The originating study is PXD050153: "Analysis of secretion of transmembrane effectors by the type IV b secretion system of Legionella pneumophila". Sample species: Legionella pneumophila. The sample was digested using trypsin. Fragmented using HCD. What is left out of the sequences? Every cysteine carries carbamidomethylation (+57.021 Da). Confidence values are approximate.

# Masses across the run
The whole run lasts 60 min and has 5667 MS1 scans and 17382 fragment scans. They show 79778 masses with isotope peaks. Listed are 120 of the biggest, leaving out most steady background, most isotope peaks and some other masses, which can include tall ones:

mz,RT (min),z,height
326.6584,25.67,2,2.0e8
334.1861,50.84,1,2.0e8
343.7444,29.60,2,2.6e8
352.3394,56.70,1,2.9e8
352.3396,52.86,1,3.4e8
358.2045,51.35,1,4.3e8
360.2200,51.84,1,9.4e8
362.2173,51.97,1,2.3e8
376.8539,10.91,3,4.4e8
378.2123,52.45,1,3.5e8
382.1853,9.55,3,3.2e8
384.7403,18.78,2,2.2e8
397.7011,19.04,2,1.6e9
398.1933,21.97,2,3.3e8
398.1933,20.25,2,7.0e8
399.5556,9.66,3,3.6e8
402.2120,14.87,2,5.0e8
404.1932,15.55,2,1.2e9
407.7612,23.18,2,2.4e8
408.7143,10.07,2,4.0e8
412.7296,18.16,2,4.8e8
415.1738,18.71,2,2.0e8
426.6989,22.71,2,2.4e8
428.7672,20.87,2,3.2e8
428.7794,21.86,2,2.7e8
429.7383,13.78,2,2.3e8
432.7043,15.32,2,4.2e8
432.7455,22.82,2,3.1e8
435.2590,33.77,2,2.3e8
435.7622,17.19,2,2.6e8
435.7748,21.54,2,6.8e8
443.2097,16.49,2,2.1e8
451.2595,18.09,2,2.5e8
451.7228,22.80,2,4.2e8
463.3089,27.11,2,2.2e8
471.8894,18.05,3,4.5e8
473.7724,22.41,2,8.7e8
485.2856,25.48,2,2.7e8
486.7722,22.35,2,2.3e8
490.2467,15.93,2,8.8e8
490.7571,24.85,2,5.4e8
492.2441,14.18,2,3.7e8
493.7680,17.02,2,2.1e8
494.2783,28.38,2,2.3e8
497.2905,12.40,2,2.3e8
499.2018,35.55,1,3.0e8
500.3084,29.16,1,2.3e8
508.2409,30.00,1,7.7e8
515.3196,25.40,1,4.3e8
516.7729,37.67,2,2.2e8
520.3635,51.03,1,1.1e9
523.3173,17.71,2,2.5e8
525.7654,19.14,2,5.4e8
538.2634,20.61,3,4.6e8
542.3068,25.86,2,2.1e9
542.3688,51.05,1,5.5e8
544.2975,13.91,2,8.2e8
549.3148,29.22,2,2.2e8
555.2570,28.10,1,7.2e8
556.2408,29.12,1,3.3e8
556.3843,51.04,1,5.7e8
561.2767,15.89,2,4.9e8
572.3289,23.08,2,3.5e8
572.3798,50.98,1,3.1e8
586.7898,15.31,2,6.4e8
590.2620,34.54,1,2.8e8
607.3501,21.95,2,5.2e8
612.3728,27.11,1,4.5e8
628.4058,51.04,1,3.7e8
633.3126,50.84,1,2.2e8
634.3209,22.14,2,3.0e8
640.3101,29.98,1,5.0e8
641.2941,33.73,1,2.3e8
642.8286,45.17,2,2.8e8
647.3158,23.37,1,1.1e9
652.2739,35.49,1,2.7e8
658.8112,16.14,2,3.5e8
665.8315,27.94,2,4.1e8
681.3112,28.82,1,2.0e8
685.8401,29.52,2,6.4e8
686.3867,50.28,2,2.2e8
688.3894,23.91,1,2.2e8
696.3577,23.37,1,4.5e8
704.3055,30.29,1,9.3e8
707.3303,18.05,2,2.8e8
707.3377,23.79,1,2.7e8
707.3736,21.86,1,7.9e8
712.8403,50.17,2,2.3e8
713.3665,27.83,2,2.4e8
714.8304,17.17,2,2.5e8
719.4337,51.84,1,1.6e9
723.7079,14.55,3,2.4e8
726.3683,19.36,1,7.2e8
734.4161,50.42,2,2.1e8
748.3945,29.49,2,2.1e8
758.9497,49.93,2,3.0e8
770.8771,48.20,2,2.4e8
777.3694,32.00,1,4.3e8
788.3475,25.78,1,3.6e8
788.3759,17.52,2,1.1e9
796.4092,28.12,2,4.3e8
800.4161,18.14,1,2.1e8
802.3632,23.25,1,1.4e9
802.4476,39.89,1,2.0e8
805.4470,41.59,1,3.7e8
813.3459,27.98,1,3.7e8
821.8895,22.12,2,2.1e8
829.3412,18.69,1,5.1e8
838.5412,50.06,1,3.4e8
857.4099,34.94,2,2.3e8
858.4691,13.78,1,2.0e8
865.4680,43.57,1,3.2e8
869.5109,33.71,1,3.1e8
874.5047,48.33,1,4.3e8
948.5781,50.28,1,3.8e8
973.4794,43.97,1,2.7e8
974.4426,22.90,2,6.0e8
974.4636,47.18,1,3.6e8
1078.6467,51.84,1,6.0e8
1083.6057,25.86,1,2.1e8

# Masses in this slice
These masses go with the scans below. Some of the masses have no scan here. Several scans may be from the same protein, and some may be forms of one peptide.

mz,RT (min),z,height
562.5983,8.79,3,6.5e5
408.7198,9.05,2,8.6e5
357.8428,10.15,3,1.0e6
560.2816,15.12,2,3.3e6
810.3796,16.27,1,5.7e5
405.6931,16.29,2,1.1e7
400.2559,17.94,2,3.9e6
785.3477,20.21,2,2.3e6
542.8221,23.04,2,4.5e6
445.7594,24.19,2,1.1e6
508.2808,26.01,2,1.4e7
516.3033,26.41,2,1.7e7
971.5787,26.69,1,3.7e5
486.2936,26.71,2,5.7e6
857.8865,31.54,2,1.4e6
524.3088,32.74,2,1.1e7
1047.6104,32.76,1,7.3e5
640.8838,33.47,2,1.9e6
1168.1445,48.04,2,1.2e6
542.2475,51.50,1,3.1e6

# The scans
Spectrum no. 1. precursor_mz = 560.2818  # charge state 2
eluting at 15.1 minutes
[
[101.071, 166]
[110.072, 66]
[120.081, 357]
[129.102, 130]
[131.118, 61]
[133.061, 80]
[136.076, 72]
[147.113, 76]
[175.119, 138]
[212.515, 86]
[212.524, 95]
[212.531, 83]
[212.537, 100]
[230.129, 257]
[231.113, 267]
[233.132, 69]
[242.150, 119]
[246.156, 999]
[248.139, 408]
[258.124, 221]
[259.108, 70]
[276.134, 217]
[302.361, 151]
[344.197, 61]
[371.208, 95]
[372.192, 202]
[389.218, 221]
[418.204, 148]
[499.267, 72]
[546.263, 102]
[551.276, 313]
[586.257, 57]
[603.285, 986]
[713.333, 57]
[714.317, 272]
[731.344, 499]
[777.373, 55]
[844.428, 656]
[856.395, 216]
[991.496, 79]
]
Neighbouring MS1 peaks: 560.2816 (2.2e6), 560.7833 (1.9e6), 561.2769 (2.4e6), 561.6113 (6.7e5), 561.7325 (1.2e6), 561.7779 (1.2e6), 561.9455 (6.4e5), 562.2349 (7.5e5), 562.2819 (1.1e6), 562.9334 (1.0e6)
Identified fragments:
a1: 101.071
immonium F: 120.081
y1: 175.119
LQ internal: 242.150
y2: 246.156
a2: 248.139
b2-H2O: 258.124
b2-NH3: 259.108
b2: 276.134
b3-H2O: 371.208
b3-NH3: 372.192
b3: 389.218
y4: 418.204
b4-H2O: 499.267
y5: 546.263
prec-H2O(2+): 551.276
y6-NH3: 586.257
y6: 603.285
y7-H2O: 713.333
y7-NH3: 714.317
y7: 731.344
y8: 844.428
b8-H2O: 856.395
y9: 991.496
Suggested sequence: QFLQGQGDAR (prob. 99%)

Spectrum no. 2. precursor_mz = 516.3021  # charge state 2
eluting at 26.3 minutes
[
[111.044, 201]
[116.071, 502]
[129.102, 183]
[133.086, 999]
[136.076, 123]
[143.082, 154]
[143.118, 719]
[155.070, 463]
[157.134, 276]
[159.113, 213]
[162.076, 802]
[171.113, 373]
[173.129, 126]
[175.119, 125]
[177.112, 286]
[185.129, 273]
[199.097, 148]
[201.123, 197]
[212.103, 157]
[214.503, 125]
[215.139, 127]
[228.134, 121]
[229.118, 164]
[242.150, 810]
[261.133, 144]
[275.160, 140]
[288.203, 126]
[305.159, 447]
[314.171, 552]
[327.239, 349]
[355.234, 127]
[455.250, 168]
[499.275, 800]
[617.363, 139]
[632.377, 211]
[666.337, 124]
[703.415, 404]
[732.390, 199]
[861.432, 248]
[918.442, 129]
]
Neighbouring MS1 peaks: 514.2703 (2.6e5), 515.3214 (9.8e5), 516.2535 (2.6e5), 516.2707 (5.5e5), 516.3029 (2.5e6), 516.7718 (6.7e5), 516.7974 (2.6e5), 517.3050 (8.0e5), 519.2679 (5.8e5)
Identified fragments:
y1-H2O: 129.102
b2: 143.082
y2-NH3: 201.123
b3-H2O: 212.103
y6: 632.377
y7: 703.415
Suggested sequence: AASVAGPLFAK (prob. 70%)

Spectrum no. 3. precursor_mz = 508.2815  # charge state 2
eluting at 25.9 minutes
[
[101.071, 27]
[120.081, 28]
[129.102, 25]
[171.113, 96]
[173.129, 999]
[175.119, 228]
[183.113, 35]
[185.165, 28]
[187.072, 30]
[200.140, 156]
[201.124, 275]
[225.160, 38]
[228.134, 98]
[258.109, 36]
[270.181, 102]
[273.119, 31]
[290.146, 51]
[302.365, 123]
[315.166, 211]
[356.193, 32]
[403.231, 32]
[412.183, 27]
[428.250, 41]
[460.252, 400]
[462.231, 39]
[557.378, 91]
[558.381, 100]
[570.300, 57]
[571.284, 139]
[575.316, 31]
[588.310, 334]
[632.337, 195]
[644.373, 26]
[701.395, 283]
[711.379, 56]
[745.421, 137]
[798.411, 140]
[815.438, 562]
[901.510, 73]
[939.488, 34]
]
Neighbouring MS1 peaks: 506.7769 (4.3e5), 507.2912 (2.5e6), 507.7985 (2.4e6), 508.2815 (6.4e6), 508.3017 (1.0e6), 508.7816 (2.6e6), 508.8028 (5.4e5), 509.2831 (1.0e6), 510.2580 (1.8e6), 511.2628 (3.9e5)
Identified fragments:
immonium Q: 101.071
GL internal: 171.113
a2: 173.129
y1: 175.119
b2-H2O: 183.113
LN-CO internal: 200.140
b2: 201.124
LN internal: 228.134
y2-NH3: 273.119
y2: 290.146
b3: 315.166
NLQ internal: 356.193
y3: 403.231
b4: 428.250
y4: 460.252
y5-H2O: 570.300
y5-NH3: 571.284
y5: 588.310
y6: 701.395
y7-NH3: 798.411
y7: 815.438
Suggested sequence: SLNLQGLDR (prob. 99%)

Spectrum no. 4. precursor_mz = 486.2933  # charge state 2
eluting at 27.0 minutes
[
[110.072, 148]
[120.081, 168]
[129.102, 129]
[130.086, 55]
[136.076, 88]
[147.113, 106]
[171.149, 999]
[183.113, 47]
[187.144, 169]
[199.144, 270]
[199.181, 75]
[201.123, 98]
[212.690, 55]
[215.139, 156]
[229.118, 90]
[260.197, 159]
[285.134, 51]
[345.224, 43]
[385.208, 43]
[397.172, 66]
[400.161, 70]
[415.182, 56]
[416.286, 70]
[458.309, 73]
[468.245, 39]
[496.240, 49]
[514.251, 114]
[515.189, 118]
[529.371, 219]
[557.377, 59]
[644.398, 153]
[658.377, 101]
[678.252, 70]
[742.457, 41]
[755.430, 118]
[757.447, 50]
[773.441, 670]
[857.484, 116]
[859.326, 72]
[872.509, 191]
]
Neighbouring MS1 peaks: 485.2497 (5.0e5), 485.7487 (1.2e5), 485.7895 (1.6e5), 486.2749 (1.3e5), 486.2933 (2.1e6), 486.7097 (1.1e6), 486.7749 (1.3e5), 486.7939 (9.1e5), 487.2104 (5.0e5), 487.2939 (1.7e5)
Identified fragments:
y1-H2O: 129.102
y1-NH3: 130.086
y1: 147.113
a2: 171.149
b2: 199.144
VE-CO internal: 201.123
VE internal: 229.118
y2: 260.197
DLGV internal: 385.208
EDLG internal: 415.182
y4: 416.286
y5: 529.371
y6: 644.398
y7-H2O: 755.430
y7: 773.441
y8: 872.509
Suggested sequence: VVEDLGVLK (prob. 99%)

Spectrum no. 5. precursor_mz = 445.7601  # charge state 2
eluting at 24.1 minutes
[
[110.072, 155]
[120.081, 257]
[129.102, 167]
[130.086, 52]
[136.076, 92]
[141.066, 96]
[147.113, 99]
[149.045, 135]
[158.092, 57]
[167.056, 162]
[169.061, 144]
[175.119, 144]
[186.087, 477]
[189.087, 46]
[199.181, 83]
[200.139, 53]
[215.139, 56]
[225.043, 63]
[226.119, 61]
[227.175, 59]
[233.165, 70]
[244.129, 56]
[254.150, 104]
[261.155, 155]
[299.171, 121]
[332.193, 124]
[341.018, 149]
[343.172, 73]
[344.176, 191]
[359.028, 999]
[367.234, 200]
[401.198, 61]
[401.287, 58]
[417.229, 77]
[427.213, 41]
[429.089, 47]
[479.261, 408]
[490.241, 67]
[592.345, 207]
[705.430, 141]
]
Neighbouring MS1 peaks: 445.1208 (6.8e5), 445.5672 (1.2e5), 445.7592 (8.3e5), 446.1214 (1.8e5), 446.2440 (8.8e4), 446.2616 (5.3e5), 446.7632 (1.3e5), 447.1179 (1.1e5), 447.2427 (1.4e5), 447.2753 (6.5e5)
Identified fragments:
immonium F: 120.081
y1-H2O: 129.102
y1-NH3: 130.086
y1: 147.113
a2: 158.092
b2-NH3: 169.061
b2: 186.087
y2-NH3: 244.129
y2: 261.155
b3: 299.171
y3: 332.193
y4: 479.261
y5: 592.345
y6: 705.430
Suggested sequence: ANLIFANK (prob. 99%)

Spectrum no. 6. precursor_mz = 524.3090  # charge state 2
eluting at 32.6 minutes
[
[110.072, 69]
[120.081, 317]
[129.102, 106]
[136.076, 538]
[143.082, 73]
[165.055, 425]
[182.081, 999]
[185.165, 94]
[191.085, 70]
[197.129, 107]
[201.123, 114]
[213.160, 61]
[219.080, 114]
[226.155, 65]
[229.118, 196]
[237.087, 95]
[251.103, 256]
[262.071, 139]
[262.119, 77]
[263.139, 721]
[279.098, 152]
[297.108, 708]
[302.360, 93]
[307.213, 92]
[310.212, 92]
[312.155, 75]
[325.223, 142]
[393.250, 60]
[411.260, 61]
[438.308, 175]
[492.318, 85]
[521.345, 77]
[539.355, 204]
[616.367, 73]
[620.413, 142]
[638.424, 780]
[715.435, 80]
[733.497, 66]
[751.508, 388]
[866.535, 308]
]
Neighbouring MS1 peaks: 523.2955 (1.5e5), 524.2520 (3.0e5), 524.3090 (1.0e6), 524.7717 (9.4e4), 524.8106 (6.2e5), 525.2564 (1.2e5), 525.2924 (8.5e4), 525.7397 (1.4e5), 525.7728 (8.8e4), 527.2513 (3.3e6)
Identified fragments:
immonium Y: 136.076
y1: 182.081
VL-CO internal: 185.165
PV internal: 197.129
TV internal: 201.123
VL internal: 213.160
b2: 226.155
ID internal: 229.118
y2-H2O: 279.098
y2: 297.108
b3-H2O: 307.213
PVL internal: 310.212
b3: 325.223
PVLT internal: 411.260
b4: 438.308
b5-H2O: 521.345
b5: 539.355
b6-H2O: 620.413
b6: 638.424
b7-H2O: 733.497
b7: 751.508
b8: 866.535
Suggested sequence: KPVLTVIDY (prob. 99%)

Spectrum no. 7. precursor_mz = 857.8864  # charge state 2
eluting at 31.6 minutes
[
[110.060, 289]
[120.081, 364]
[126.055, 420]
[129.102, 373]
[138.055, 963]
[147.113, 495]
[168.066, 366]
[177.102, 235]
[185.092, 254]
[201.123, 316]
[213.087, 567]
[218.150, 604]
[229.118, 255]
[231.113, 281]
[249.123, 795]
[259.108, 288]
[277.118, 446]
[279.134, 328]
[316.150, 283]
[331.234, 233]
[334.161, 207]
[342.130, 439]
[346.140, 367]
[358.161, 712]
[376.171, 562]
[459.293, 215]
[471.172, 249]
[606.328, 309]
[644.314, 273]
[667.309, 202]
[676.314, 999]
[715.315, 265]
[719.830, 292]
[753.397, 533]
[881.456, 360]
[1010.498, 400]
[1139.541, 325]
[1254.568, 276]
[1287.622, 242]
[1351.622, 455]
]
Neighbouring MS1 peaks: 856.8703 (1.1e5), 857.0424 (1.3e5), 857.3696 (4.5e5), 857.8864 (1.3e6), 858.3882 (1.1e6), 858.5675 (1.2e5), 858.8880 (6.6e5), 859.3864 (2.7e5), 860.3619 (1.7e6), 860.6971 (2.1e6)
Identified fragments:
immonium F: 120.081
y1-H2O: 129.102
y1: 147.113
SP internal: 185.092
y2-NH3: 201.123
PD internal: 213.087
y2: 218.150
a2: 249.123
b2-H2O: 259.108
b2: 277.118
y3: 331.234
PDE internal: 342.130
b3-H2O: 346.140
y4: 459.293
PDEE internal: 471.172
y5: 606.328
y11-CH4SO(2+): 644.314
y11-H2O(2+): 667.309
y11(2+): 676.314
y12(2+): 719.830
y6: 753.397
y7: 881.456
y8: 1010.498
y9: 1139.541
y10: 1254.568
y11-CH4SO: 1287.622
y11: 1351.622
Suggested sequence: EFSPDEEQFM(+15.99)QLAK (prob. 99%)

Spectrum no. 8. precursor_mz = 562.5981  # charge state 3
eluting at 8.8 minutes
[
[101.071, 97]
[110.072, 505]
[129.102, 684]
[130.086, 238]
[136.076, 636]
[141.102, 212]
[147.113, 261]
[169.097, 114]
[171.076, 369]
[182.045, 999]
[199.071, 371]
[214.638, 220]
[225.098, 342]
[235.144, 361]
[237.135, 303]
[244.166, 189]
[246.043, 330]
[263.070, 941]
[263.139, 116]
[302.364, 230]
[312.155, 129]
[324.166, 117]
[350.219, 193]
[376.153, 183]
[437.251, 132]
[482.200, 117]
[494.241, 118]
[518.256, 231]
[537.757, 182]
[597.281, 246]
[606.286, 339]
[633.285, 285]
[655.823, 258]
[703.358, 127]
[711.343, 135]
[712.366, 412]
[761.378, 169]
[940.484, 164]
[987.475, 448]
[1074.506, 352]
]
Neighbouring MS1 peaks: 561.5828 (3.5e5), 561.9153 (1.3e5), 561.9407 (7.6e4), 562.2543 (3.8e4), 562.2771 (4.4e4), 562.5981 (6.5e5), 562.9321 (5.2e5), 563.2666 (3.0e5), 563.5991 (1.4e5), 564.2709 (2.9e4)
Identified fragments:
immonium Q: 101.071
immonium H: 110.072
y1-H2O: 129.102
y1-NH3: 130.086
y1: 147.113
b2-CH4SO: 199.071
HS internal: 225.098
VH internal: 237.135
b2: 263.070
b3-CH4SO: 312.155
VHS internal: 324.166
IVH internal: 350.219
b3: 376.153
IVHS internal: 437.251
y8(2+): 494.241
y4: 518.256
y9(2+): 537.757
y10-H2O(2+): 597.281
y10(2+): 606.286
y5: 633.285
y11(2+): 655.823
y12-H2O(2+): 703.358
y12(2+): 712.366
y6: 761.378
y8: 987.475
y9: 1074.506
Suggested sequence: DM(+15.99)IVHSPEKDNQEK (prob. 99%)

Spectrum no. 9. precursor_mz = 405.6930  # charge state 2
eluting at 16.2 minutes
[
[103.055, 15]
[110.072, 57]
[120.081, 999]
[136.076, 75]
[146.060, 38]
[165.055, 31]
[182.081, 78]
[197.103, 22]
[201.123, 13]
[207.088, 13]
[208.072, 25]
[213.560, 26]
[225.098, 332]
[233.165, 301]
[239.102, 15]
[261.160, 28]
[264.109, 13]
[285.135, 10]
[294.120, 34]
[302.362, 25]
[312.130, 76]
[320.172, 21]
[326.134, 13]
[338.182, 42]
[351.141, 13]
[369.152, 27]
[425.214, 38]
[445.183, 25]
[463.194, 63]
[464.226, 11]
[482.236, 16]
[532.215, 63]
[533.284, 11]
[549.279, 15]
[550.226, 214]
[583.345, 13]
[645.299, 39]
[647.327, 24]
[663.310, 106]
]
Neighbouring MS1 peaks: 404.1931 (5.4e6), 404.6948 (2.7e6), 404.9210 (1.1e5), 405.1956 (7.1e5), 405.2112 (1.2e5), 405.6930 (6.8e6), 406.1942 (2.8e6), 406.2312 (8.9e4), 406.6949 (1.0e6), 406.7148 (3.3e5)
Identified fragments:
immonium H: 110.072
immonium F: 120.081
immonium Y: 136.076
y1: 182.081
SH-CO internal: 197.103
LS internal: 201.123
SH-H2O internal: 207.088
SH internal: 225.098
a2: 233.165
y2: 239.102
b2: 261.160
SHS-H2O internal: 294.120
SHS internal: 312.130
LSH-H2O internal: 320.172
y3: 326.134
LSH internal: 338.182
SHSG internal: 369.152
LSHS internal: 425.214
y4-H2O: 445.183
y4: 463.194
y5-H2O: 532.215
y5: 550.226
y6-H2O: 645.299
y6: 663.310
Suggested sequence: FLSHSGY (prob. 99%)

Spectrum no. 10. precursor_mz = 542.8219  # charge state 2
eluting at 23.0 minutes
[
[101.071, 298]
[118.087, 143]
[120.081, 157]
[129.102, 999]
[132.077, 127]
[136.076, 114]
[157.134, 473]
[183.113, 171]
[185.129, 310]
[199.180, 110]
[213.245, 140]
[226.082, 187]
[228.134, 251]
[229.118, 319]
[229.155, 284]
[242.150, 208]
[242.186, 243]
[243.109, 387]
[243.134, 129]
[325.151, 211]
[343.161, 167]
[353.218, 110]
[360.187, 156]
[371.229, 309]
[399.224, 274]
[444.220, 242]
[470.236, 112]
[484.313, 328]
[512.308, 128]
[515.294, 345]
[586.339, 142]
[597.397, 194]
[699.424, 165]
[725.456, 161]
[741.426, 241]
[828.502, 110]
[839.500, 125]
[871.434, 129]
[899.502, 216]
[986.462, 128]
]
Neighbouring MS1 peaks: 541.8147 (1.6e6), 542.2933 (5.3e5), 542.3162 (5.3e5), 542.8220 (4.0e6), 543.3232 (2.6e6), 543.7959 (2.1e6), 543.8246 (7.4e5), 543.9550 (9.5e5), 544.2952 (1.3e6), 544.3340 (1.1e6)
Identified fragments:
immonium Q: 101.071
y1: 118.087
y2-H2O: 228.134
y2-NH3: 229.118
b2: 242.186
y3-NH3: 343.161
b3-H2O: 353.218
y3: 360.187
b3: 371.229
y4-H2O: 470.236
b4: 484.313
b5: 597.397
b6: 725.456
b7: 839.500
Suggested sequence: IKELLQNQV (prob. 99%)

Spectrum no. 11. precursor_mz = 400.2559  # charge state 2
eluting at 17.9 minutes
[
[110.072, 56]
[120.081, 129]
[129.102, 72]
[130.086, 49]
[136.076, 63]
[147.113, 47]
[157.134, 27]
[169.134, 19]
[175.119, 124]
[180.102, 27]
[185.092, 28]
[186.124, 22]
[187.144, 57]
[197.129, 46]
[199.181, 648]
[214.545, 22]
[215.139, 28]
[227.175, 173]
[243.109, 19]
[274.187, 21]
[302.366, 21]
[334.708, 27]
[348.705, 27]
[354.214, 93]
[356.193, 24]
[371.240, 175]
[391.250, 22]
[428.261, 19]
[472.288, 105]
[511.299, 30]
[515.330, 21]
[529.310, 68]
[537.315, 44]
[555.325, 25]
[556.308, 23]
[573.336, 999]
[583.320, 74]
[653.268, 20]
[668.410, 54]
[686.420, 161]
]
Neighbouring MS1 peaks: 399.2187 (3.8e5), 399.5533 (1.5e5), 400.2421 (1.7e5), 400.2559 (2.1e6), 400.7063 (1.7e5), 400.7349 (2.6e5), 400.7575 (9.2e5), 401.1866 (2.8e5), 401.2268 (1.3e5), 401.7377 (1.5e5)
Identified fragments:
PV-CO internal: 169.134
y1: 175.119
LT-CO internal: 187.144
PV internal: 197.129
a2: 199.181
LT internal: 215.139
b2: 227.175
y2: 274.187
y6-H2O(2+): 334.708
y3-NH3: 354.214
y3: 371.240
prec-H2O(2+): 391.250
y4: 472.288
y5-H2O: 555.325
y5-NH3: 556.308
y5: 573.336
y6-H2O: 668.410
y6: 686.420
Suggested sequence: LLTTPVR (prob. 99%)

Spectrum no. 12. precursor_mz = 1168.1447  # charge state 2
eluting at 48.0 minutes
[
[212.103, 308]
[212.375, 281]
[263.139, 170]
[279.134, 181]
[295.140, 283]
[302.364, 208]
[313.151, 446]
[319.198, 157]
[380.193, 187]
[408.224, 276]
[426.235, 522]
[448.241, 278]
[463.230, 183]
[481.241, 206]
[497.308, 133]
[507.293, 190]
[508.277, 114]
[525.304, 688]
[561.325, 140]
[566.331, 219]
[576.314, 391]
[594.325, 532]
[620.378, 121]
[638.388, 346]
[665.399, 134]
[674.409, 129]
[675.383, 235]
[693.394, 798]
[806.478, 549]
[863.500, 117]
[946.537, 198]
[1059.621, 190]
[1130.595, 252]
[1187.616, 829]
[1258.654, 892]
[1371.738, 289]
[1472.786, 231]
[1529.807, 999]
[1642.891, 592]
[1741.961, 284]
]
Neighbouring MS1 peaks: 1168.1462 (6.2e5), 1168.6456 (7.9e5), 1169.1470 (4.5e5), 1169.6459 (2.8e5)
Identified fragments: no ion series assigned
Suggested sequence: not identified

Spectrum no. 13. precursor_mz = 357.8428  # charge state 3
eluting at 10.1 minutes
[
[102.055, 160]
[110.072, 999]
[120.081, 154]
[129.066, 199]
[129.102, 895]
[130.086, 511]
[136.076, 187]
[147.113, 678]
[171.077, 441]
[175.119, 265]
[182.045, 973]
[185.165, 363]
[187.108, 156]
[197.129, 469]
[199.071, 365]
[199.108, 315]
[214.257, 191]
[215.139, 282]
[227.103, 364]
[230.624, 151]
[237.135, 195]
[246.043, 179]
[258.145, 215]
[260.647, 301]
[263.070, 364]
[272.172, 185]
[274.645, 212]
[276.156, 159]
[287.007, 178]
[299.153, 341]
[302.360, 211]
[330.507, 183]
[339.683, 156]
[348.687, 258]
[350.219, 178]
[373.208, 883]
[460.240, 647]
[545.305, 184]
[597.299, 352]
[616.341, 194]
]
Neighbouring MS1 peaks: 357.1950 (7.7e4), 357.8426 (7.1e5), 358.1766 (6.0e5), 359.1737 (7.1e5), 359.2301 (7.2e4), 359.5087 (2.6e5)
Compared with scan 8, this peptide measures about 614.27 Da lighter. The peaks in common include that scan's b2 and y1. Shifted by that mass, divided by the ion's charge: scan 8's y8 to 373.208 (y3 here), y8(2+) to 187.108 (y3(2+) here), y9 to 460.240 (y4 here), y9(2+) to 230.624 (y4(2+) here), y10(2+) to 299.153 (y5(2+) here).
Identified fragments:
immonium E: 102.055
immonium H: 110.072
y1-H2O: 129.102
y1-NH3: 130.086
y1: 147.113
y3(2+): 187.108
b2-CH4SO: 199.071
PE-CO internal: 199.108
PE internal: 227.103
y4(2+): 230.624
VH internal: 237.135
y2-H2O: 258.145
b2: 263.070
y2: 276.156
y5(2+): 299.153
y6-H2O(2+): 339.683
y6(2+): 348.687
IVH internal: 350.219
y3: 373.208
y4: 460.240
y5: 597.299
Suggested sequence: DM(+15.99)IVHSPEK (prob. 99%)

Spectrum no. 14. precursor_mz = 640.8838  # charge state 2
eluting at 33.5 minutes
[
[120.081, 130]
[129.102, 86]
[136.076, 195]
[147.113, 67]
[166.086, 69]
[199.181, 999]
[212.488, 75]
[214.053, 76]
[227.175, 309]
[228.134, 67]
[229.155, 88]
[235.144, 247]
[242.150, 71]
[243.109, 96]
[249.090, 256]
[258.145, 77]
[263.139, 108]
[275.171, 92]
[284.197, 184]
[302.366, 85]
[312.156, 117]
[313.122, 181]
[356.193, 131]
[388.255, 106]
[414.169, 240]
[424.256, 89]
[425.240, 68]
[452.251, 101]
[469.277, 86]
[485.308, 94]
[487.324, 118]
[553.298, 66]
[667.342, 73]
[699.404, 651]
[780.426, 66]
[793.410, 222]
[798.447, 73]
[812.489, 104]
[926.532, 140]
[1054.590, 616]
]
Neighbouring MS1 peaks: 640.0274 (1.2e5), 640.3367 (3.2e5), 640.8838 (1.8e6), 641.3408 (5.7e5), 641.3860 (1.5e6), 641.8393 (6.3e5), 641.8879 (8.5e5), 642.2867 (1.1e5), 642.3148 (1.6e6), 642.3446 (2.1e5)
Identified fragments:
y1-H2O: 129.102
y1: 147.113
a2: 199.181
b2: 227.175
NL internal: 228.134
IQ internal: 242.150
GAN internal: 243.109
y2-NH3: 258.145
y2: 275.171
b3: 284.197
PDV internal: 312.156
IGAN internal: 356.193
y3: 388.255
LPDV internal: 425.240
b5-NH3: 452.251
b5: 469.277
y4: 487.324
PDVIQ internal: 553.298
y6: 699.404
y7: 812.489
y8: 926.532
y10: 1054.590
Suggested sequence: IIGANLPDVIQK (prob. 99%)

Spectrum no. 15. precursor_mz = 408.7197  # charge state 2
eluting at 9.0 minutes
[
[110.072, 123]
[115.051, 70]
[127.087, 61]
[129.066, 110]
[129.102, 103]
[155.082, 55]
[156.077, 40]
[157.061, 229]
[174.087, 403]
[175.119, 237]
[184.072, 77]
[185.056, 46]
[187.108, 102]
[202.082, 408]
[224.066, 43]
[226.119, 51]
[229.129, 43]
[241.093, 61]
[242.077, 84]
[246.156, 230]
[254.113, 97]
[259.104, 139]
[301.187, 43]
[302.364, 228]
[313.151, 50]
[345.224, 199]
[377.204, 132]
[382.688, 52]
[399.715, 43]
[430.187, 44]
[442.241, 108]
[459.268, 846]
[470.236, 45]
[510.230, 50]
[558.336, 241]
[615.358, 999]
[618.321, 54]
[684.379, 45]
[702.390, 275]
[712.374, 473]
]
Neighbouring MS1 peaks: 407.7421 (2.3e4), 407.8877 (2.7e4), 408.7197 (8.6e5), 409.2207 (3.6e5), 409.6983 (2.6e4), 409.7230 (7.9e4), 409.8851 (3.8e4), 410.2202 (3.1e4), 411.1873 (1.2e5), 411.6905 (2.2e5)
Identified fragments:
a2: 174.087
y1: 175.119
b2-H2O: 184.072
b2-NH3: 185.056
b2: 202.082
y2-NH3: 229.129
b3-H2O: 241.093
b3-NH3: 242.077
y2: 246.156
b3: 259.104
y3: 345.224
prec-H2O(2+): 399.715
y4-NH3: 442.241
y4: 459.268
y5: 558.336
y6: 615.358
y7-H2O: 684.379
y7: 702.390
Suggested sequence: NSGVNVAR (prob. 99%)

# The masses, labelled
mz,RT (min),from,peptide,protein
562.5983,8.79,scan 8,DM(+15.99)IVHSPEKDNQEK,DUF3141 domain-containing protein (A0AAN5T208)
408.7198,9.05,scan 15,NSGVNVAR,"Murein L,D-transpeptidase catalytic domain family protein (A0A2S6F053)"
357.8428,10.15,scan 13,DM(+15.99)IVHSPEK,DUF3141 domain-containing protein (A0AAN5T208)
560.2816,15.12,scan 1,QFLQGQGDAR,"Peptidoglycan D,D-transpeptidase FtsI (A0A129GGN6)"
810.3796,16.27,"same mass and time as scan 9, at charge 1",FLSHSGY,"Murein L,D-transpeptidase catalytic domain family protein (A0A2S6F053)"
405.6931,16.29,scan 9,FLSHSGY,"Murein L,D-transpeptidase catalytic domain family protein (A0A2S6F053)"
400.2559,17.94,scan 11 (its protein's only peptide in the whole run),LLTTPVR,minC (rests on one peptide)
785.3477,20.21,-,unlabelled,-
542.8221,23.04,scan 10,IKELLQNQV,DUF3141 domain-containing protein (A0AAN5T208)
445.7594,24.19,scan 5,ANLIFANK,"Peptidoglycan D,D-transpeptidase FtsI (A0A129GGN6)"
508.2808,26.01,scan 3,SLNLQGLDR,"Murein L,D-transpeptidase catalytic domain family protein (A0A2S6F053)"
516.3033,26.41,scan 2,AASVAGPLFAK (uncertain),"Peptidoglycan D,D-transpeptidase FtsI (A0A129GGN6), if the peptide is right"
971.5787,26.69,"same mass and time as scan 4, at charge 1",VVEDLGVLK,"Peptidoglycan D,D-transpeptidase FtsI (A0A129GGN6)"
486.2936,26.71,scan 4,VVEDLGVLK,"Peptidoglycan D,D-transpeptidase FtsI (A0A129GGN6)"
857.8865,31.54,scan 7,EFSPDEEQFM(+15.99)QLAK,"Peptidoglycan D,D-transpeptidase FtsI (A0A129GGN6)"
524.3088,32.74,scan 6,KPVLTVIDY,"Murein L,D-transpeptidase catalytic domain family protein (A0A2S6F053)"
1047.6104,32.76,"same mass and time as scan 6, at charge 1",KPVLTVIDY,"Murein L,D-transpeptidase catalytic domain family protein (A0A2S6F053)"
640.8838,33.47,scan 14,IIGANLPDVIQK,DUF3141 domain-containing protein (A0AAN5T208)
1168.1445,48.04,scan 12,unlabelled,-
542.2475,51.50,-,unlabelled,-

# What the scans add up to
- Scans 1, 4, 5 and 7: 4 peptides of Peptidoglycan D,D-transpeptidase FtsI (ftsI_1, A0A129GGN6). These scans cover residues 37-46, 83-96, 198-206 and 415-422 of its 553 residues. Scan 2 may belong here too.
- Scans 3, 6, 9 and 15: 4 peptides of Murein L,D-transpeptidase catalytic domain family protein (C3928_08540, A0A2S6F053). These scans cover residues 68-76, 106-113, 142-150 and 216-222 of its 225 residues.
- Scans 8, 10, 13 and 14: 4 peptides of DUF3141 domain-containing protein (JBJ86_15055, A0AAN5T208). These scans cover residues 612-625, 657-668 and 744-752 of its 752 residues.